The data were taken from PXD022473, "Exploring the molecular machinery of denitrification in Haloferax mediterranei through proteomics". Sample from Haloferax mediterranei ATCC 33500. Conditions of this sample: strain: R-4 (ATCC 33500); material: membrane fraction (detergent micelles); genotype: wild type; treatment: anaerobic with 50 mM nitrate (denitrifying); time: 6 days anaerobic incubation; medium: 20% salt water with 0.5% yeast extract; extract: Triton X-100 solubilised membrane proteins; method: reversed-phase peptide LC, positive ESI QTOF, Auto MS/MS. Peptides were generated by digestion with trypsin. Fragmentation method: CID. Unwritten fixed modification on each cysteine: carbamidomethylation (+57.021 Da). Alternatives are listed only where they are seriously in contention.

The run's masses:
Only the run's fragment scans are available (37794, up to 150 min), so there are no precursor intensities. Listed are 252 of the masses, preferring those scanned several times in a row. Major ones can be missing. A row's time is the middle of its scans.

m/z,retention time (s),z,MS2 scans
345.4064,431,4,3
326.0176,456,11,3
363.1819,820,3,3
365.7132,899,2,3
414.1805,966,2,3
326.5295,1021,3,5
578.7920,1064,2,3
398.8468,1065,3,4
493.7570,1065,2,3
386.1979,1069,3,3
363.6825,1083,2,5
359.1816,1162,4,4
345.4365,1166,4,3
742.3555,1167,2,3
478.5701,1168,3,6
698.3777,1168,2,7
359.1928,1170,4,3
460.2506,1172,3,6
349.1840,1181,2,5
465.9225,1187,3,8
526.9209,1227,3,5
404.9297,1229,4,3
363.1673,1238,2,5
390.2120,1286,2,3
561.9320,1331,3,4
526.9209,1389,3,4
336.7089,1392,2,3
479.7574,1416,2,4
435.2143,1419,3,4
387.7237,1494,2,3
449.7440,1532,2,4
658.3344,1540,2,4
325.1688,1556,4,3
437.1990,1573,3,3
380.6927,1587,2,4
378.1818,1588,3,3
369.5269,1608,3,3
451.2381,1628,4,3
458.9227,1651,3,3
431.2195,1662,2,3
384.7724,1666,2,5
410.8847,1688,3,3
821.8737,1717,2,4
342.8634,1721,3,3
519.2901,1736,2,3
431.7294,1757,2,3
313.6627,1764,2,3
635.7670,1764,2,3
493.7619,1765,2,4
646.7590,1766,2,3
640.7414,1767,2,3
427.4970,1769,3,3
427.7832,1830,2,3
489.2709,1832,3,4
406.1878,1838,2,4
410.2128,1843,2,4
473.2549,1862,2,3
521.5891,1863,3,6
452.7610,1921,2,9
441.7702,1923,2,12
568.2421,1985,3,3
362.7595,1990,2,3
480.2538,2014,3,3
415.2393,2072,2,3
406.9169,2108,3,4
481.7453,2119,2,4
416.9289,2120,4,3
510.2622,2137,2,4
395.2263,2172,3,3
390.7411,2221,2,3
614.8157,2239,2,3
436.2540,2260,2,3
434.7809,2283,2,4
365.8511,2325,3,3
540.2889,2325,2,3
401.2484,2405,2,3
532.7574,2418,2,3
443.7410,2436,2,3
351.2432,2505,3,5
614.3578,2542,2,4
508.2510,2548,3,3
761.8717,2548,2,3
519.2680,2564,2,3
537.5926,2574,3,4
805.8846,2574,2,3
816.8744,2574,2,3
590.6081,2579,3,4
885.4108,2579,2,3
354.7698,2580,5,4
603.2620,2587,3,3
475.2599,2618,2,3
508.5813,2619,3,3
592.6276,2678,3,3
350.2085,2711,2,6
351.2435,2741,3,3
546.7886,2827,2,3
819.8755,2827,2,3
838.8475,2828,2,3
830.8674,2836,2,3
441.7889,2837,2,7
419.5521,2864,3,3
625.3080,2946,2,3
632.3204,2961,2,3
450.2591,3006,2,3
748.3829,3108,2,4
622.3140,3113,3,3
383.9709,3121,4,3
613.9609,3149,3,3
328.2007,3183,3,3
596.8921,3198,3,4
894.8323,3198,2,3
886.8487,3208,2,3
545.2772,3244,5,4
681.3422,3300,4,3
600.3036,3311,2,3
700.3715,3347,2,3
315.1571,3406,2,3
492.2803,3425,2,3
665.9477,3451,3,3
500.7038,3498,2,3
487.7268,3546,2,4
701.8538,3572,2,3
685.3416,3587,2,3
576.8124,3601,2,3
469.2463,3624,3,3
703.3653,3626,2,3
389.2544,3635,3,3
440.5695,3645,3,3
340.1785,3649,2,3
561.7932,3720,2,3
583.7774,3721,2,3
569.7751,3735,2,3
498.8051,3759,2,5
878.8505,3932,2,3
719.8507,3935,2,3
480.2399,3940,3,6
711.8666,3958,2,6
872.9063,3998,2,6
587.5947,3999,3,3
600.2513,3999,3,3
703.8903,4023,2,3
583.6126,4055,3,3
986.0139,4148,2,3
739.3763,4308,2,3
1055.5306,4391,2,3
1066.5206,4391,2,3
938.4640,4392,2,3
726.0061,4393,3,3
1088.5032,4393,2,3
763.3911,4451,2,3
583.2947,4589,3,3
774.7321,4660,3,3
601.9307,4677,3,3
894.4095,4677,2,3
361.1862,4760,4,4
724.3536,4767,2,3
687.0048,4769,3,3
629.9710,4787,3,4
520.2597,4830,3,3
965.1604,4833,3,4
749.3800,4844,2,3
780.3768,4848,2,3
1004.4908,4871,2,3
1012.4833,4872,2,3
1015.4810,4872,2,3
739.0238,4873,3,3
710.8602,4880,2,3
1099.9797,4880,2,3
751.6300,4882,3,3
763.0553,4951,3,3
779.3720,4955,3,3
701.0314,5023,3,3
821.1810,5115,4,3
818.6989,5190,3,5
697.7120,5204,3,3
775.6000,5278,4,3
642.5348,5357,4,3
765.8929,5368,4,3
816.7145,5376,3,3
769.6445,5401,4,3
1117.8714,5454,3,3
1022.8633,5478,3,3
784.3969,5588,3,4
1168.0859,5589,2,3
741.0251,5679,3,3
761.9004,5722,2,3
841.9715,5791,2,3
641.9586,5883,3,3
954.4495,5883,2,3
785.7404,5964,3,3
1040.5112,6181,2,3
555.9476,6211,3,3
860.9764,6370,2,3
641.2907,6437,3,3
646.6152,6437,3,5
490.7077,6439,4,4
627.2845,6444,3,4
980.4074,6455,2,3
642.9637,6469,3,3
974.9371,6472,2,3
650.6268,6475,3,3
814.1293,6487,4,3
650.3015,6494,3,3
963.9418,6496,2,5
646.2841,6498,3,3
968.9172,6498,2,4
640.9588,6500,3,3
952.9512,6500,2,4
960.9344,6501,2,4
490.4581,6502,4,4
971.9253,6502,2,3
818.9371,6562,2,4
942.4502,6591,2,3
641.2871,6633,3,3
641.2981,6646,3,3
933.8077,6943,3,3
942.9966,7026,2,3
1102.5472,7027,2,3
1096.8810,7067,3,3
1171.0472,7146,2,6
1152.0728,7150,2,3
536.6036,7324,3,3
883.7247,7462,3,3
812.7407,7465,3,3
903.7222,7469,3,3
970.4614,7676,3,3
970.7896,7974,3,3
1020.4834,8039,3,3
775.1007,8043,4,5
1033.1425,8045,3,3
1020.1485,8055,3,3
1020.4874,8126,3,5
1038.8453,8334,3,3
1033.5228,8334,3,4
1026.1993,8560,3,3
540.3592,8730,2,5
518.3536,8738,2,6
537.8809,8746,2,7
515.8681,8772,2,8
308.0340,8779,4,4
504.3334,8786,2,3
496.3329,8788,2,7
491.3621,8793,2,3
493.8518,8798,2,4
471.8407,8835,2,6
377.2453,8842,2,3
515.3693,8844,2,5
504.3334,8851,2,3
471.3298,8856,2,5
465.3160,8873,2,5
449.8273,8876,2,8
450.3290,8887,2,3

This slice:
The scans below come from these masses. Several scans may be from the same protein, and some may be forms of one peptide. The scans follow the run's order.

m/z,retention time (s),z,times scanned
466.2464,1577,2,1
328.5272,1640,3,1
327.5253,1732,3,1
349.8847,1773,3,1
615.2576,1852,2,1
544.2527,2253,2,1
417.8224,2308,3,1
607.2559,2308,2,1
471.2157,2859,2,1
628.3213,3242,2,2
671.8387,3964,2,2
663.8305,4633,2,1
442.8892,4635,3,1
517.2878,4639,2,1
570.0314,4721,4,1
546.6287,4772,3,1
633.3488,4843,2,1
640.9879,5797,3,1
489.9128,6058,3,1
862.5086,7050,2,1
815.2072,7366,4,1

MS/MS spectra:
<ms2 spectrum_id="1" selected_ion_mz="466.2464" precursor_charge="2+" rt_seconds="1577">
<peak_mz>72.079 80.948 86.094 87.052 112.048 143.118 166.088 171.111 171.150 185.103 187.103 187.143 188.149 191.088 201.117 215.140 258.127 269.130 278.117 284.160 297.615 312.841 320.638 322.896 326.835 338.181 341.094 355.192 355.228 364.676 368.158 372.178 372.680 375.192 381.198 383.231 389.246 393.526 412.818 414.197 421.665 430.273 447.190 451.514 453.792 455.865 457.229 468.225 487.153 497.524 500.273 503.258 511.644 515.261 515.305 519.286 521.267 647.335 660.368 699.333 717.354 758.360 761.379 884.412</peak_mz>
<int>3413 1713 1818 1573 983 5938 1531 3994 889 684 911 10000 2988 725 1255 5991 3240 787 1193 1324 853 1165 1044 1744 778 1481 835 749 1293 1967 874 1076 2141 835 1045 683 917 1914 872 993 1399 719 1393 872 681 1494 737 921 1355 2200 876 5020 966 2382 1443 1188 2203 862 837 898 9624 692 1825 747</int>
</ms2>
Peak assignments: immonium L/I 86.094; a2 143.118; b2 171.111; y6-NH3 2+ 372.680; y6 2+ 381.198; y3 389.246; b4 414.197; y4-H2O 500.273; y5 647.335; y6 761.379
Peptide: GLNEETIR
Est. probability: 90%

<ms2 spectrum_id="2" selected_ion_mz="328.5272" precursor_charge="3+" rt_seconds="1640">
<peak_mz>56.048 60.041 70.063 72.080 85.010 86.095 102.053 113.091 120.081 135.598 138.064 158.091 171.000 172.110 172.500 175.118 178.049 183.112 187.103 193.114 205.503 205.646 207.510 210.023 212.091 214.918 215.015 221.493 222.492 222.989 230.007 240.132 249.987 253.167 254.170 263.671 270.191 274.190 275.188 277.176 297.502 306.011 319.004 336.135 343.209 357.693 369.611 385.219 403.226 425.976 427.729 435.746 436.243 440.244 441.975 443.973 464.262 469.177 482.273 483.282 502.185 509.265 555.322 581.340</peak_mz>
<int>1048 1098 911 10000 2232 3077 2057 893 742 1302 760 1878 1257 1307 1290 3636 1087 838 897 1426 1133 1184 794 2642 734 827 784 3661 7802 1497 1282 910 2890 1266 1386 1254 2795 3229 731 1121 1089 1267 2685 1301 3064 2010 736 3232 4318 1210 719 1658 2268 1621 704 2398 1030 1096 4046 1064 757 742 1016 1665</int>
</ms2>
Peak assignments: immonium P 70.063; immonium V 72.080; immonium L/I 86.095; immonium E 102.053; b2 2+ 135.598; y1-NH3 158.091; y1 175.118; y3-H2O 2+ 193.114; b2-NH3 253.167; b2 270.191; y2 274.190; y6 2+ 357.693; y3-H2O 385.219; y3 403.226; y7 2+ 435.746; b4-H2O 464.262; b4 482.273; b5 581.340
Peptide: IRPDVEVR
Est. probability: 99%

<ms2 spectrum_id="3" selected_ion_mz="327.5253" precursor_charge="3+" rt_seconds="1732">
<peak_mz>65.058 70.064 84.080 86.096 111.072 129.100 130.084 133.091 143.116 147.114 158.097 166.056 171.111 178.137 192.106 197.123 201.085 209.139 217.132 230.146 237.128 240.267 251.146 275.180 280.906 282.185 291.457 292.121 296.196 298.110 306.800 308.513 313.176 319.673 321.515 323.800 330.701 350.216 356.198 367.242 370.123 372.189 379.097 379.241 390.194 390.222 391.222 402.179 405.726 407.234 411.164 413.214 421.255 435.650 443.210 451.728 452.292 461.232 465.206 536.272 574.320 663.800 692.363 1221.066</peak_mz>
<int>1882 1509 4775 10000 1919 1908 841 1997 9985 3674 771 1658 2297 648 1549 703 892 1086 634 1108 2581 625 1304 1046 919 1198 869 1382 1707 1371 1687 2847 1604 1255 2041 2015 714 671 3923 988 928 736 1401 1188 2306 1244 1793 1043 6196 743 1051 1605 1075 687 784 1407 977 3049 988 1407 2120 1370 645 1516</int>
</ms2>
Peak assignments: immonium K-NH3 84.080; immonium L/I 86.096; y1-H2O 129.100; y1-NH3 130.084; a2 143.116; y1 147.114; b2 171.111; y9 3+ 308.513; prec-H2O 3+ 321.515; internal-LVH 350.216; y7 2+ 356.198; y4-H2O 372.189; a4 379.241; y4 390.194; y8 2+ 405.726; b4 407.234; internal-VHIA 421.255; y5 461.232; y6 574.320
Peptide: GLVHIAN[Deamidated]GAK
Est. probability: 95%

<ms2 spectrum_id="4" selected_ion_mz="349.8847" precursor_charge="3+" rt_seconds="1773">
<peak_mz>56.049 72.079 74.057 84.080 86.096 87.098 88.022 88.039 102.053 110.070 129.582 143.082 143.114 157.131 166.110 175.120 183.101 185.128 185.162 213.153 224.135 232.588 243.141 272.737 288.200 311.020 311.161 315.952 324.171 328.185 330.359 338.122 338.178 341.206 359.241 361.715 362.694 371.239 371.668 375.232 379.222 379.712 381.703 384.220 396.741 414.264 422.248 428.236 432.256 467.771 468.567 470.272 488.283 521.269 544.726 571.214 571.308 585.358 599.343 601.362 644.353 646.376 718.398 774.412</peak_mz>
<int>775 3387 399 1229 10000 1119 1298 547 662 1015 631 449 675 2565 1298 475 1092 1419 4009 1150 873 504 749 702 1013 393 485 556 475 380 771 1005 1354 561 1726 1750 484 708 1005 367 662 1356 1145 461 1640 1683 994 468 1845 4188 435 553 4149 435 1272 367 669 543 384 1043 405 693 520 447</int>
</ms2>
Peak assignments: immonium V 72.079; immonium K-NH3 84.080; immonium L/I 86.096; immonium L/I isotope 87.098; immonium H 110.070; a2 157.131; b2 185.128; b5 384.220; y8 2+ 396.741; y4 414.264; y9 2+ 432.256; y10 2+ 467.771
Peptide: IAAAGLHPVAK
Est. probability: 95%

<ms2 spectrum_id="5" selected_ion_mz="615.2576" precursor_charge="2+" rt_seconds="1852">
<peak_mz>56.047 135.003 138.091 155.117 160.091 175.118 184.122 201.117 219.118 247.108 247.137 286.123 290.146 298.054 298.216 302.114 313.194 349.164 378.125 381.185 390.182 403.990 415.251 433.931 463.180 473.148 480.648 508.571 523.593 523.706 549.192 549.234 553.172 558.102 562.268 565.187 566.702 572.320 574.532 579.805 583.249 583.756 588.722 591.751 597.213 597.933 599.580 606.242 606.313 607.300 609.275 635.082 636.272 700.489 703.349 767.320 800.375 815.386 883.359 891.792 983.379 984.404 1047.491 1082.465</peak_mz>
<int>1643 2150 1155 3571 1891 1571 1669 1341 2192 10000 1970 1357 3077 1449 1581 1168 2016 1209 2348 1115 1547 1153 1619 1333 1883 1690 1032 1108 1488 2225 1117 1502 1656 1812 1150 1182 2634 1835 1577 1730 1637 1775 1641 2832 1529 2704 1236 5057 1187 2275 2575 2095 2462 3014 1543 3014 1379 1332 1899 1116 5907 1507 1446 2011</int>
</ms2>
Peak assignments: y1 175.118; a2 219.118; b2 247.108; y2 290.146; b4 463.180; y5 549.234; prec-CH4SO 2+ 583.249; prec-CH4SO 2+ isotope 583.756; prec-H2O 2+ 606.242; y6 636.272; y7 767.320; y9 983.379; y10 1082.465
Peptide: M[Oxidation]VTDMSGMADR
Est. probability: 99%

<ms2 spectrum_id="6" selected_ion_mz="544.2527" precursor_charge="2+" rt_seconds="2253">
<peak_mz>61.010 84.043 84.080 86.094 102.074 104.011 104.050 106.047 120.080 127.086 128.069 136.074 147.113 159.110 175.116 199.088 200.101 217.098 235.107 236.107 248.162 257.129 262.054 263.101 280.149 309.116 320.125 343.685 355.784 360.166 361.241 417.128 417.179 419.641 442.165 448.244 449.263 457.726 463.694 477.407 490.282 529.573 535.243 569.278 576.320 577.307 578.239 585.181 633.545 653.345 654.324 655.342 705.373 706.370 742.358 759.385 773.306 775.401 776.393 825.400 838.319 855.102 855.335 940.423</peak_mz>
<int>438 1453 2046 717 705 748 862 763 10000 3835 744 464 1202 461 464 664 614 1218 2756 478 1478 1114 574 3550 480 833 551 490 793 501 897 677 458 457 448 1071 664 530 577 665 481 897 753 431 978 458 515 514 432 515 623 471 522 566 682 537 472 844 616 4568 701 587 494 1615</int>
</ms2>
Peak assignments: immonium E-H2O 84.043; immonium K-NH3 84.080; immonium L/I 86.094; immonium F 120.080; immonium Y 136.074; y1 147.113; a2 235.107; y2 248.162; b2 263.101; b3 320.125; y3 361.241; y4 490.282; prec-H2O 2+ 535.243; y5 653.345; y7 825.400; y8 940.423
Peptide: FDGDYEITK
Est. probability: 99%

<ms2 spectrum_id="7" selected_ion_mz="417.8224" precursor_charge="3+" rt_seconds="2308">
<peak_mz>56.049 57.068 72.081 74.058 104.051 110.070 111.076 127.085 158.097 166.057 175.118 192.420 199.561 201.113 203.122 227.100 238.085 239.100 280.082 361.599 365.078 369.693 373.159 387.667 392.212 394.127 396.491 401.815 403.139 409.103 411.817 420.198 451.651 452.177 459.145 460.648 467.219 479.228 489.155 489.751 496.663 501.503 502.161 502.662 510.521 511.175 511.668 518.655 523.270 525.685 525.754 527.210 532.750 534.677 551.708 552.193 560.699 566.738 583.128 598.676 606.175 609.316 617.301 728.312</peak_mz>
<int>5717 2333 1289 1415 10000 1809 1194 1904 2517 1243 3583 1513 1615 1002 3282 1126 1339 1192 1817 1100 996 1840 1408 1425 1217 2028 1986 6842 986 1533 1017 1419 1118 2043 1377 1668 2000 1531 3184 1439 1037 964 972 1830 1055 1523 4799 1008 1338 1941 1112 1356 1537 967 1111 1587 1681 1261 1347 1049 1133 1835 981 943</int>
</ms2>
Peak assignments: immonium V 72.081; immonium M 104.051; y1 175.118; a2 203.122; y7-H2O 2+ 394.127; y7 2+ 403.139; prec-H2O 3+ 411.817; y8-H2O 2+ 451.651; y8 2+ 460.648; y9-H2O 2+ 502.161; y9-NH3 2+ 502.662; y9 2+ 511.175; y10-H2O 2+ 551.708; y10-NH3 2+ 552.193; y10 2+ 560.699
Peptide: MVTDMSGMADR + a calcium ion in place of two protons (+37.947 Da) (site open)
Est. probability: 90%

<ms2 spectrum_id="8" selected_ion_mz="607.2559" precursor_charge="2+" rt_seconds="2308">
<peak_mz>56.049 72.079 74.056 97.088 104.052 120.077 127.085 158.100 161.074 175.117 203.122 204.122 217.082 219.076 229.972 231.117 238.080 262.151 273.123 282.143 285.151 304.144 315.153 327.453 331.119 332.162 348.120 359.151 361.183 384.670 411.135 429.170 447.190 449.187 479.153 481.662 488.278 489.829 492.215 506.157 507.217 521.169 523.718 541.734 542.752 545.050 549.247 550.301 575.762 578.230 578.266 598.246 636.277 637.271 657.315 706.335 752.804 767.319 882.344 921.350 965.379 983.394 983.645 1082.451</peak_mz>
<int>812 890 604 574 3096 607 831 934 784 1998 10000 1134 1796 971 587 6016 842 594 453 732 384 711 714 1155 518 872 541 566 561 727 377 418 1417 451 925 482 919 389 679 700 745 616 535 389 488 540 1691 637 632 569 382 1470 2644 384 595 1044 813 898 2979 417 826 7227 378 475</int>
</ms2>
Compared with scan 5, this peptide measures about 16.00 Da lighter. Shared peaks include that scan's y1, y5, y6, y7, y9 and y10.
Peak assignments: immonium V 72.079; immonium M 104.052; y1 175.117; a2 203.122; internal-TD 217.082; b2 231.117; y2-NH3 273.123; b3 332.162; internal-TDM 348.120; y3 361.183; b4 447.190; y4 492.215; y10 2+ 541.734; y5 549.247; b5 578.230; prec-H2O 2+ 598.246; y6 636.277; y7 767.319; y8 882.344; y9-H2O 965.379; y9 983.394; y10 1082.451
Peptide: MVTDMSGMADR
Est. probability: 99%

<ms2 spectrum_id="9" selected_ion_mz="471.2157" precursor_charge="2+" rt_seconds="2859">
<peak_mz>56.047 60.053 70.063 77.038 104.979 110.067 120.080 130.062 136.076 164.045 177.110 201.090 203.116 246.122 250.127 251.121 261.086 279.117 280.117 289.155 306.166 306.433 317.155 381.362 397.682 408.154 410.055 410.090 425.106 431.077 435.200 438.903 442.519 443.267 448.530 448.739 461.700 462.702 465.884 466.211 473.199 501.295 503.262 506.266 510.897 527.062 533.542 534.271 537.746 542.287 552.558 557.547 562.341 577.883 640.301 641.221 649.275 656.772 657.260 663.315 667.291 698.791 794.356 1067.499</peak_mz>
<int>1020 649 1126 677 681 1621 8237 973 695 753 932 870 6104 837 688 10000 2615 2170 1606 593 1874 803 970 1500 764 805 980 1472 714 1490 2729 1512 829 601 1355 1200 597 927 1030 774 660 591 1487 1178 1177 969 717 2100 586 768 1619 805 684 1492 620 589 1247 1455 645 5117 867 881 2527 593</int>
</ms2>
Peak assignments: immonium F 120.080; a2 251.121; b2 279.117; y6 2+ 397.682; y3 435.200; prec-NH3 2+ 462.702; y4 534.271; y5 663.315; y6 794.356
Peptide: FMEVEMR
Est. probability: 98%

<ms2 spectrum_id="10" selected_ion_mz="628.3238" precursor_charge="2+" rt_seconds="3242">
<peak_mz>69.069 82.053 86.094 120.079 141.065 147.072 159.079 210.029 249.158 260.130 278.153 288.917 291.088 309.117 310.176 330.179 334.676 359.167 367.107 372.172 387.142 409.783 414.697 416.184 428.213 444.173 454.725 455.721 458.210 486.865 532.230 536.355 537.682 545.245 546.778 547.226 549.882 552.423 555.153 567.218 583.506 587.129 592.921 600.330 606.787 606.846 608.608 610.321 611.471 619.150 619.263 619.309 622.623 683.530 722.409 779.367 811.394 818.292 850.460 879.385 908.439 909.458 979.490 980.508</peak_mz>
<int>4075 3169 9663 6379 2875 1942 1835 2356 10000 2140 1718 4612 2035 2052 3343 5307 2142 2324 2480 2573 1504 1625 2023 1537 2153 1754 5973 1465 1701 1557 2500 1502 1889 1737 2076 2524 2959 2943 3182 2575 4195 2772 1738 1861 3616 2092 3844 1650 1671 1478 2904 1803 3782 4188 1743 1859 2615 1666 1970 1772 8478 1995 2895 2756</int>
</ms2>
Peak assignments: none
Peptide: unidentified

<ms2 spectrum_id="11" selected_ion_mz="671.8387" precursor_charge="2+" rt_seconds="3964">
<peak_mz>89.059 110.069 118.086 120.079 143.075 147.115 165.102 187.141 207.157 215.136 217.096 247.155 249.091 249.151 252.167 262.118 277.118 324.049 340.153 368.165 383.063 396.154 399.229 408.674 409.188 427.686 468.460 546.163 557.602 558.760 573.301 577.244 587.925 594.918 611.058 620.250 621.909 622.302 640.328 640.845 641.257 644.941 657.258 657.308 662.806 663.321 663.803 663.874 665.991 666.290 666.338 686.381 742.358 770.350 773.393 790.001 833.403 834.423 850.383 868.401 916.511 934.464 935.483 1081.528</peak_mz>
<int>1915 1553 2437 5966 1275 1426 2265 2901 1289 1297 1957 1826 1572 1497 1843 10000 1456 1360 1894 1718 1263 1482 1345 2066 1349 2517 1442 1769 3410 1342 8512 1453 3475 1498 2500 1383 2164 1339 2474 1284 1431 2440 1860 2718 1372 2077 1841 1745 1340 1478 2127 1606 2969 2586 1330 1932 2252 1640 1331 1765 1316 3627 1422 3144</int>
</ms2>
Peak assignments: immonium F 120.079; b2 262.118; b3 409.188; y5 573.301; b5 657.258; prec-NH3 2+ 663.321; y6 686.381; a6 742.358; b6 770.350; y7 833.403; b7-NH3 850.383; y8 934.464; y9 1081.528
Peptide: FNFTM[Oxidation]LPETAR
Est. probability: 90%

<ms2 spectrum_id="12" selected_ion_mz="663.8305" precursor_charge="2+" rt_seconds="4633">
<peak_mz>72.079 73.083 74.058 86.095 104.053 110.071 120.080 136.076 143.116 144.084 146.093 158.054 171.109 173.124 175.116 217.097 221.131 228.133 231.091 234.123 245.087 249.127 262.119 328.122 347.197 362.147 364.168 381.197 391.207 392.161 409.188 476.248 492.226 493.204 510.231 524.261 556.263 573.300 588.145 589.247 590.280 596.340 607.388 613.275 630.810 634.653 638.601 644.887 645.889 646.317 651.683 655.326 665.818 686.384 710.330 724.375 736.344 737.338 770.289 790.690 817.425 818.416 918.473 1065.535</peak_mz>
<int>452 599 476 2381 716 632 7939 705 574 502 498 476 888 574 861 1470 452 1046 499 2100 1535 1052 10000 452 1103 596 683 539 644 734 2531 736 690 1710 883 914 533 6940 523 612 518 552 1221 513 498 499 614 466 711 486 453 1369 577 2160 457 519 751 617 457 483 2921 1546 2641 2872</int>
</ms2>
Relative to scan 11, this peptide measures about 16.02 Da lighter. Shared peaks include that scan's b2, b3, y5 and y6. Moved by the same mass: that scan's y9 to 1065.535.
Peak assignments: immonium L/I 86.095; immonium M 104.053; immonium F 120.080; y1 175.116; a2 234.123; b2 262.119; a3 381.197; b3-NH3 392.161; b3 409.188; y4 476.248; b4-H2O 492.226; b4-NH3 493.204; b4 510.231; y5 573.300; y6 686.384; b6-H2O 736.344; b6-NH3 737.338; y7 817.425; y8 918.473; y9 1065.535
Peptide: FNFTMLPETAR
Est. probability: 99%

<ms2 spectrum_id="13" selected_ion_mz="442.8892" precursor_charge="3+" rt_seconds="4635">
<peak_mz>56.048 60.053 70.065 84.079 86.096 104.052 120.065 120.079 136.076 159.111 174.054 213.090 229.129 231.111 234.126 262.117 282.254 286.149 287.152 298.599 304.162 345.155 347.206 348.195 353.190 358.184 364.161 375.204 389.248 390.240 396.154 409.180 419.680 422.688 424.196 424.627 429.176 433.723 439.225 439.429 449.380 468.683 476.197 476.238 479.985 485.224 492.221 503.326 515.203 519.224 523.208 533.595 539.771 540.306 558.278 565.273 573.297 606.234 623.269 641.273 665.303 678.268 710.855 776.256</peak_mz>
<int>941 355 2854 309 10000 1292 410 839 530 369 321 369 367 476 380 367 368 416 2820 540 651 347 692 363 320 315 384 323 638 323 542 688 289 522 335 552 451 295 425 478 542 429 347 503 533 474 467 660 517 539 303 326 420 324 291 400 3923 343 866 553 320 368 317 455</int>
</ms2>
Same neutral mass as scan 12, in a different charge state and at about the same time. The peaks in common include scan 12's b2, b3, y4 and y5.
Peak assignments: immonium P 70.065; immonium L/I 86.096; immonium M 104.052; immonium F 120.079; y2-NH3 229.129; a2 234.126; b2 262.117; y5 2+ 287.152; y3 347.206; b3 409.180; y4 476.238; b4-H2O 492.221; y5 573.297; b5 641.273
Peptide: FNFTMLPETAR
Est. probability: 99%

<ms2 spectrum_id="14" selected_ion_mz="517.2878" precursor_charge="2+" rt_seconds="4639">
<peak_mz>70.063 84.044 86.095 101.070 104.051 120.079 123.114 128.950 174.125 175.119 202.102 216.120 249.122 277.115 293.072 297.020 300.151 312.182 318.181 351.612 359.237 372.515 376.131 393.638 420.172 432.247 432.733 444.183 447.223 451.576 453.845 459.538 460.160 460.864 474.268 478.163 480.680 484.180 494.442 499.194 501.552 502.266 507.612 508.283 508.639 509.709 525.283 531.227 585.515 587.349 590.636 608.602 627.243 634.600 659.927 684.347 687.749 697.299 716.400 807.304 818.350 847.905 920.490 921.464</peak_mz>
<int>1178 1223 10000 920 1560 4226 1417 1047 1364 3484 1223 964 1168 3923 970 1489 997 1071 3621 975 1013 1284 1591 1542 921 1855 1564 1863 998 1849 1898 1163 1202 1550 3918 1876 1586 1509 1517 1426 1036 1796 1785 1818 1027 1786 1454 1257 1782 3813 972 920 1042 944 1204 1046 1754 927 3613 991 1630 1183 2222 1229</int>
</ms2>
Peak assignments: immonium E-H2O 84.044; immonium L/I 86.095; immonium F 120.079; y1 175.119; b3 318.181; y3 359.237; b4 447.223; y4 474.268; prec-H2O 2+ 508.283; y5 587.349; y6 716.400; y8 920.490
Peptide: LGFELDALR
Est. probability: 99%

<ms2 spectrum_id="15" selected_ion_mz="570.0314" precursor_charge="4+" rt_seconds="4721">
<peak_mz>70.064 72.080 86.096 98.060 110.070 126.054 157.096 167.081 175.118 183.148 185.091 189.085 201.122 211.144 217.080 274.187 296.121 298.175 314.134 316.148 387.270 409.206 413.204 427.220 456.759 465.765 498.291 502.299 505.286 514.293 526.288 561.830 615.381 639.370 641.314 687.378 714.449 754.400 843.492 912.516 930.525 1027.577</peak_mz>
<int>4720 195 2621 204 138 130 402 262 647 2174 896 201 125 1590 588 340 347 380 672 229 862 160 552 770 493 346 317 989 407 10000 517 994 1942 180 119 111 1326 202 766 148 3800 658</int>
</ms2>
Peak assignments: none
Peptide: no confident match
Part of the spectrum fits: LPSEVLDLVR/2 at m/z 570.83, with y1 175.118; b2 211.144; y2 274.187; b3 298.175; y3 387.270; b4 427.220; y4 502.299; b5 526.288; y5 615.381; b6 639.370; y6 714.449; b7 754.400; y7 843.492; y8 930.525; y9 1027.577

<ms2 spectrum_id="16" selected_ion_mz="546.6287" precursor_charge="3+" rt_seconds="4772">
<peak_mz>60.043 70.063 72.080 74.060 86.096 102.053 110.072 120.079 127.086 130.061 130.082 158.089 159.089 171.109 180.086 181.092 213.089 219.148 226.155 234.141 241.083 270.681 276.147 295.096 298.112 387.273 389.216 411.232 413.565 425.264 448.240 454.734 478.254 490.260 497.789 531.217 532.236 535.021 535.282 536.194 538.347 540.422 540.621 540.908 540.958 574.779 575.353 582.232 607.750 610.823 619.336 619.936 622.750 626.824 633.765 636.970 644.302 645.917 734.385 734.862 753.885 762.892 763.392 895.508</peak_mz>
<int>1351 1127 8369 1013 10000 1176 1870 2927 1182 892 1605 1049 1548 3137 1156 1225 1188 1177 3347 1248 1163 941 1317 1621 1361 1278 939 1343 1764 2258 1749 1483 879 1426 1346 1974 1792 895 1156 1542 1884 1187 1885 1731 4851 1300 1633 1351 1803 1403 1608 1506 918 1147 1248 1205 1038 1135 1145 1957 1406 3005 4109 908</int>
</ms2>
Peak assignments: immonium V 72.080; immonium T 74.060; immonium L/I 86.096; immonium H 110.072; y1-NH3 158.089; immonium W 159.089; y3 425.264; y8 2+ 497.789; y4 538.347; prec-H2O 3+ 540.621; prec-NH3 3+ 540.958; y10-NH3 2+ 610.823; y10 2+ 619.336; b6 644.302; y12 2+ 734.385; y13-H2O 2+ 753.885; y13 2+ 762.892; y13 2+ isotope 763.392; y7 895.508
Peptide: LGTEWGVEEVILHR
Est. probability: 99%

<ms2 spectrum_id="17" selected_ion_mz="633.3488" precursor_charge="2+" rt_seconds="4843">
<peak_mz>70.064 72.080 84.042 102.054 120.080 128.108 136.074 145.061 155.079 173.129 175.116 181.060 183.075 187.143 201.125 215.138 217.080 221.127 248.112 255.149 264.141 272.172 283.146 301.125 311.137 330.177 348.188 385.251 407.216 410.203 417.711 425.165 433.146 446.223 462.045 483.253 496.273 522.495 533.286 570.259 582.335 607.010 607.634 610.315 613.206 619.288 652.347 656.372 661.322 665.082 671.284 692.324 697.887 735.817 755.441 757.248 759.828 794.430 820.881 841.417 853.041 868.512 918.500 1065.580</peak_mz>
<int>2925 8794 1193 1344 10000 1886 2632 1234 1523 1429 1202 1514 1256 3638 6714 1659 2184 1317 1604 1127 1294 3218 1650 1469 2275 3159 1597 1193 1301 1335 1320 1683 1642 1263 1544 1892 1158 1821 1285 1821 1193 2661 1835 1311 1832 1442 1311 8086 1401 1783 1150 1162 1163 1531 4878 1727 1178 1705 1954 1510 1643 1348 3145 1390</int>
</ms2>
Peak assignments: immonium P 70.064; immonium V 72.080; immonium F 120.080; immonium Y 136.074; a2 173.129; y1 175.116; b2 201.125; y2-NH3 255.149; y2 272.172; internal-FY 311.137; b3-H2O 330.177; b3 348.188; y3 385.251; internal-FYV 410.203; y9 2+ 533.286; y5-NH3 582.335; b5 610.315; y6 656.372; y7 755.441; y8 918.500; y9 1065.580
Peptide: VTFYVGDVLPR
Est. probability: 99%

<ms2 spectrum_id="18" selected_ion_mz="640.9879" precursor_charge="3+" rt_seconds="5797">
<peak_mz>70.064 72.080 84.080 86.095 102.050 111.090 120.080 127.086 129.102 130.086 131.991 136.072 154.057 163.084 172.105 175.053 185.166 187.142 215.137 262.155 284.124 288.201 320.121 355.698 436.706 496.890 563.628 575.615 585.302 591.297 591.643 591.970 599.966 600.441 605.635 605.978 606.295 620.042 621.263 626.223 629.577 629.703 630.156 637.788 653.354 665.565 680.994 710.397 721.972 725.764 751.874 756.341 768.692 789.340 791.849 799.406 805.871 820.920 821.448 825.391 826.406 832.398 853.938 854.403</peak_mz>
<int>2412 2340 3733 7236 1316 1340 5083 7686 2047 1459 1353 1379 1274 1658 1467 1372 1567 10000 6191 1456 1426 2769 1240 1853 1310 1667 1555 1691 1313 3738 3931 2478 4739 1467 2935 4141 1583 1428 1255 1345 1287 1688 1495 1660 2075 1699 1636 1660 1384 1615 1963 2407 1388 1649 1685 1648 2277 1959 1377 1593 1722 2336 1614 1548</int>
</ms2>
Peak assignments: none
Peptide: no confident match

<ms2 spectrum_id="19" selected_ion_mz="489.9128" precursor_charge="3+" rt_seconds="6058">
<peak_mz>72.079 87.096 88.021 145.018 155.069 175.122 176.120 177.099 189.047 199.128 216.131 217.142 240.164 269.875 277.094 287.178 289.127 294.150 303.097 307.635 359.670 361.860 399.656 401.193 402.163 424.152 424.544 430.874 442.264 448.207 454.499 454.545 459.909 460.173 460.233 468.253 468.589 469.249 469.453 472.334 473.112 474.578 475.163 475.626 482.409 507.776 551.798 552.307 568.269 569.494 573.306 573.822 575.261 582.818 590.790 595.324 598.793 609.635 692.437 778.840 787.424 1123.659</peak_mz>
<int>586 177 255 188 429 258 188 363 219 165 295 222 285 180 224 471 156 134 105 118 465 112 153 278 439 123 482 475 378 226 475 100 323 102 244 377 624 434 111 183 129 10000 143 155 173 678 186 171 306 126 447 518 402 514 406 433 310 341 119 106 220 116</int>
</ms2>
Peak assignments: none
Peptide: unidentified

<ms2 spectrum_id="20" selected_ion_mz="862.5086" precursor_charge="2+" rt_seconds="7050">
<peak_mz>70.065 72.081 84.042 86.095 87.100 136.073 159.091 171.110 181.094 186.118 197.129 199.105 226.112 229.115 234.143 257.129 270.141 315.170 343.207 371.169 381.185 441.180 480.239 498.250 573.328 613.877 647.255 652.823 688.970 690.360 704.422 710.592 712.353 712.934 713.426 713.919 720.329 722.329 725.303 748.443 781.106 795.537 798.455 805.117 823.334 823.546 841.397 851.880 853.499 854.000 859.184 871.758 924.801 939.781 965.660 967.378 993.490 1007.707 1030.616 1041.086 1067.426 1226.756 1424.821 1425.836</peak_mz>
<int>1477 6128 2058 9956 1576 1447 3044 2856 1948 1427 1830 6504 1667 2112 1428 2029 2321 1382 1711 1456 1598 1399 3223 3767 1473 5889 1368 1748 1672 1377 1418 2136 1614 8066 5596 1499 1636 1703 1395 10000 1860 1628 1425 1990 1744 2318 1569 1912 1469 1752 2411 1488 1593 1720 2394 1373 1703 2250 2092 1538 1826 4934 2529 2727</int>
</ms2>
Peak assignments: none
Peptide: unidentified

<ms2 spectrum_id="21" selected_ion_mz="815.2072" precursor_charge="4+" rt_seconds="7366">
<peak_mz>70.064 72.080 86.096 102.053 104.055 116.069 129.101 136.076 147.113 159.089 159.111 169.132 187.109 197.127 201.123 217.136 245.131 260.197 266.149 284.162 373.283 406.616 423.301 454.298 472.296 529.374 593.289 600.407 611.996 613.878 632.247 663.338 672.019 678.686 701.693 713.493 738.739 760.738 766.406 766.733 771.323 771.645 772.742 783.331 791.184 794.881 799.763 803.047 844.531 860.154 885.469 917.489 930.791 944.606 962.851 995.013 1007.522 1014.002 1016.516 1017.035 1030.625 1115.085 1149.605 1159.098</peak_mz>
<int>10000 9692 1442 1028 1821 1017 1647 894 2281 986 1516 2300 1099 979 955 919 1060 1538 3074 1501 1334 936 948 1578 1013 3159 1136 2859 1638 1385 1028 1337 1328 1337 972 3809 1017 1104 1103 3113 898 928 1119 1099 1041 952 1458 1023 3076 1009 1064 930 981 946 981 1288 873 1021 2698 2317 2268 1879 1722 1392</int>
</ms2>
Peak assignments: immonium P 70.064; immonium V 72.080; immonium L/I 86.096; immonium E 102.053; immonium M 104.055; y1-H2O 129.101; y1 147.113; internal-VS-CO 159.111; a2 169.132; internal-VS 187.109; b2 197.127; internal-ML-CO 217.136; internal-ML 245.131; y2 260.197; internal-PVS-H2O 266.149; internal-PVS 284.162; y3 373.283; y9 2+ 472.296; y5 529.374; y6 600.407; b17 3+ 611.996; y12 2+ 613.878; y7 713.493; y8 844.531; b17 2+ 917.489; b19-H2O 2+ 1007.522; y10 1030.625
Peptide: VPVAPLHTWLPDAHVEAPTPVSVMLAGVLLK
Est. probability: 90%

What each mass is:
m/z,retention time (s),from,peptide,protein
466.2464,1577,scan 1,GLNEETIR,sufB
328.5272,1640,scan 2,IRPDVEVR,sufB
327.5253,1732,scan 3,GLVHIAN[Deamidated]GAK,sufB
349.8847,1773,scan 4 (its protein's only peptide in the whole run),IAAAGLHPVAK,gshA (rests on one peptide)
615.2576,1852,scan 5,M[Oxidation]VTDMSGMADR,nuoM
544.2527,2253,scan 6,FDGDYEITK,nuoM
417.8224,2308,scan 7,"MVTDMSGMADR and a calcium ion in place of two protons (+37.947 Da), position not fixed by the fragments",nuoM
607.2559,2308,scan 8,MVTDMSGMADR,nuoM
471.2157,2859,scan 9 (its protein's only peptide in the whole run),FMEVEMR,mptD (rests on one peptide)
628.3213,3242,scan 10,unknown,-
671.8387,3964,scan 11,FNFTM[Oxidation]LPETAR,nuoM
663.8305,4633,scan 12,FNFTMLPETAR,nuoM
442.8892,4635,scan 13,FNFTMLPETAR,nuoM
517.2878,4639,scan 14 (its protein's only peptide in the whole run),LGFELDALR,purS (rests on one peptide)
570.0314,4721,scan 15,unknown,-
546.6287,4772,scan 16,LGTEWGVEEVILHR,Uncharacterized protein (I3R8V4)
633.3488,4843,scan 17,VTFYVGDVLPR,Uncharacterized protein (I3R8V4)
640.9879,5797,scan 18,unknown,-
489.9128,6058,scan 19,unknown,-
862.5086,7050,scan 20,unknown,-
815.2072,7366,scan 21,VPVAPLHTWLPDAHVEAPTPVSVMLAGVLLK,nuoM

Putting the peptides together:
- Scans 1, 2 and 3: 3 peptides of ABC-type transport system involved in Fe-S cluster assembly, permease protein I (sufB, I3R2U0). These scans cover residues 32-39, 89-96 and 369-378 of its 476 residues.
- Scans 5, 6, 7, 8, 11, 12, 13 and 21: 4 peptides of NADH dehydrogenase, subunit M (Ubiquinone) (nuoM, I3R393). These scans cover residues 237-267, 276-286, 372-382 and 457-465 of its 509 residues.
- Scans 16 and 17: 2 peptides of Uncharacterized protein (HFX_3000, I3R8V4). These scans cover residues 537-547 and 624-637 of its 688 residues.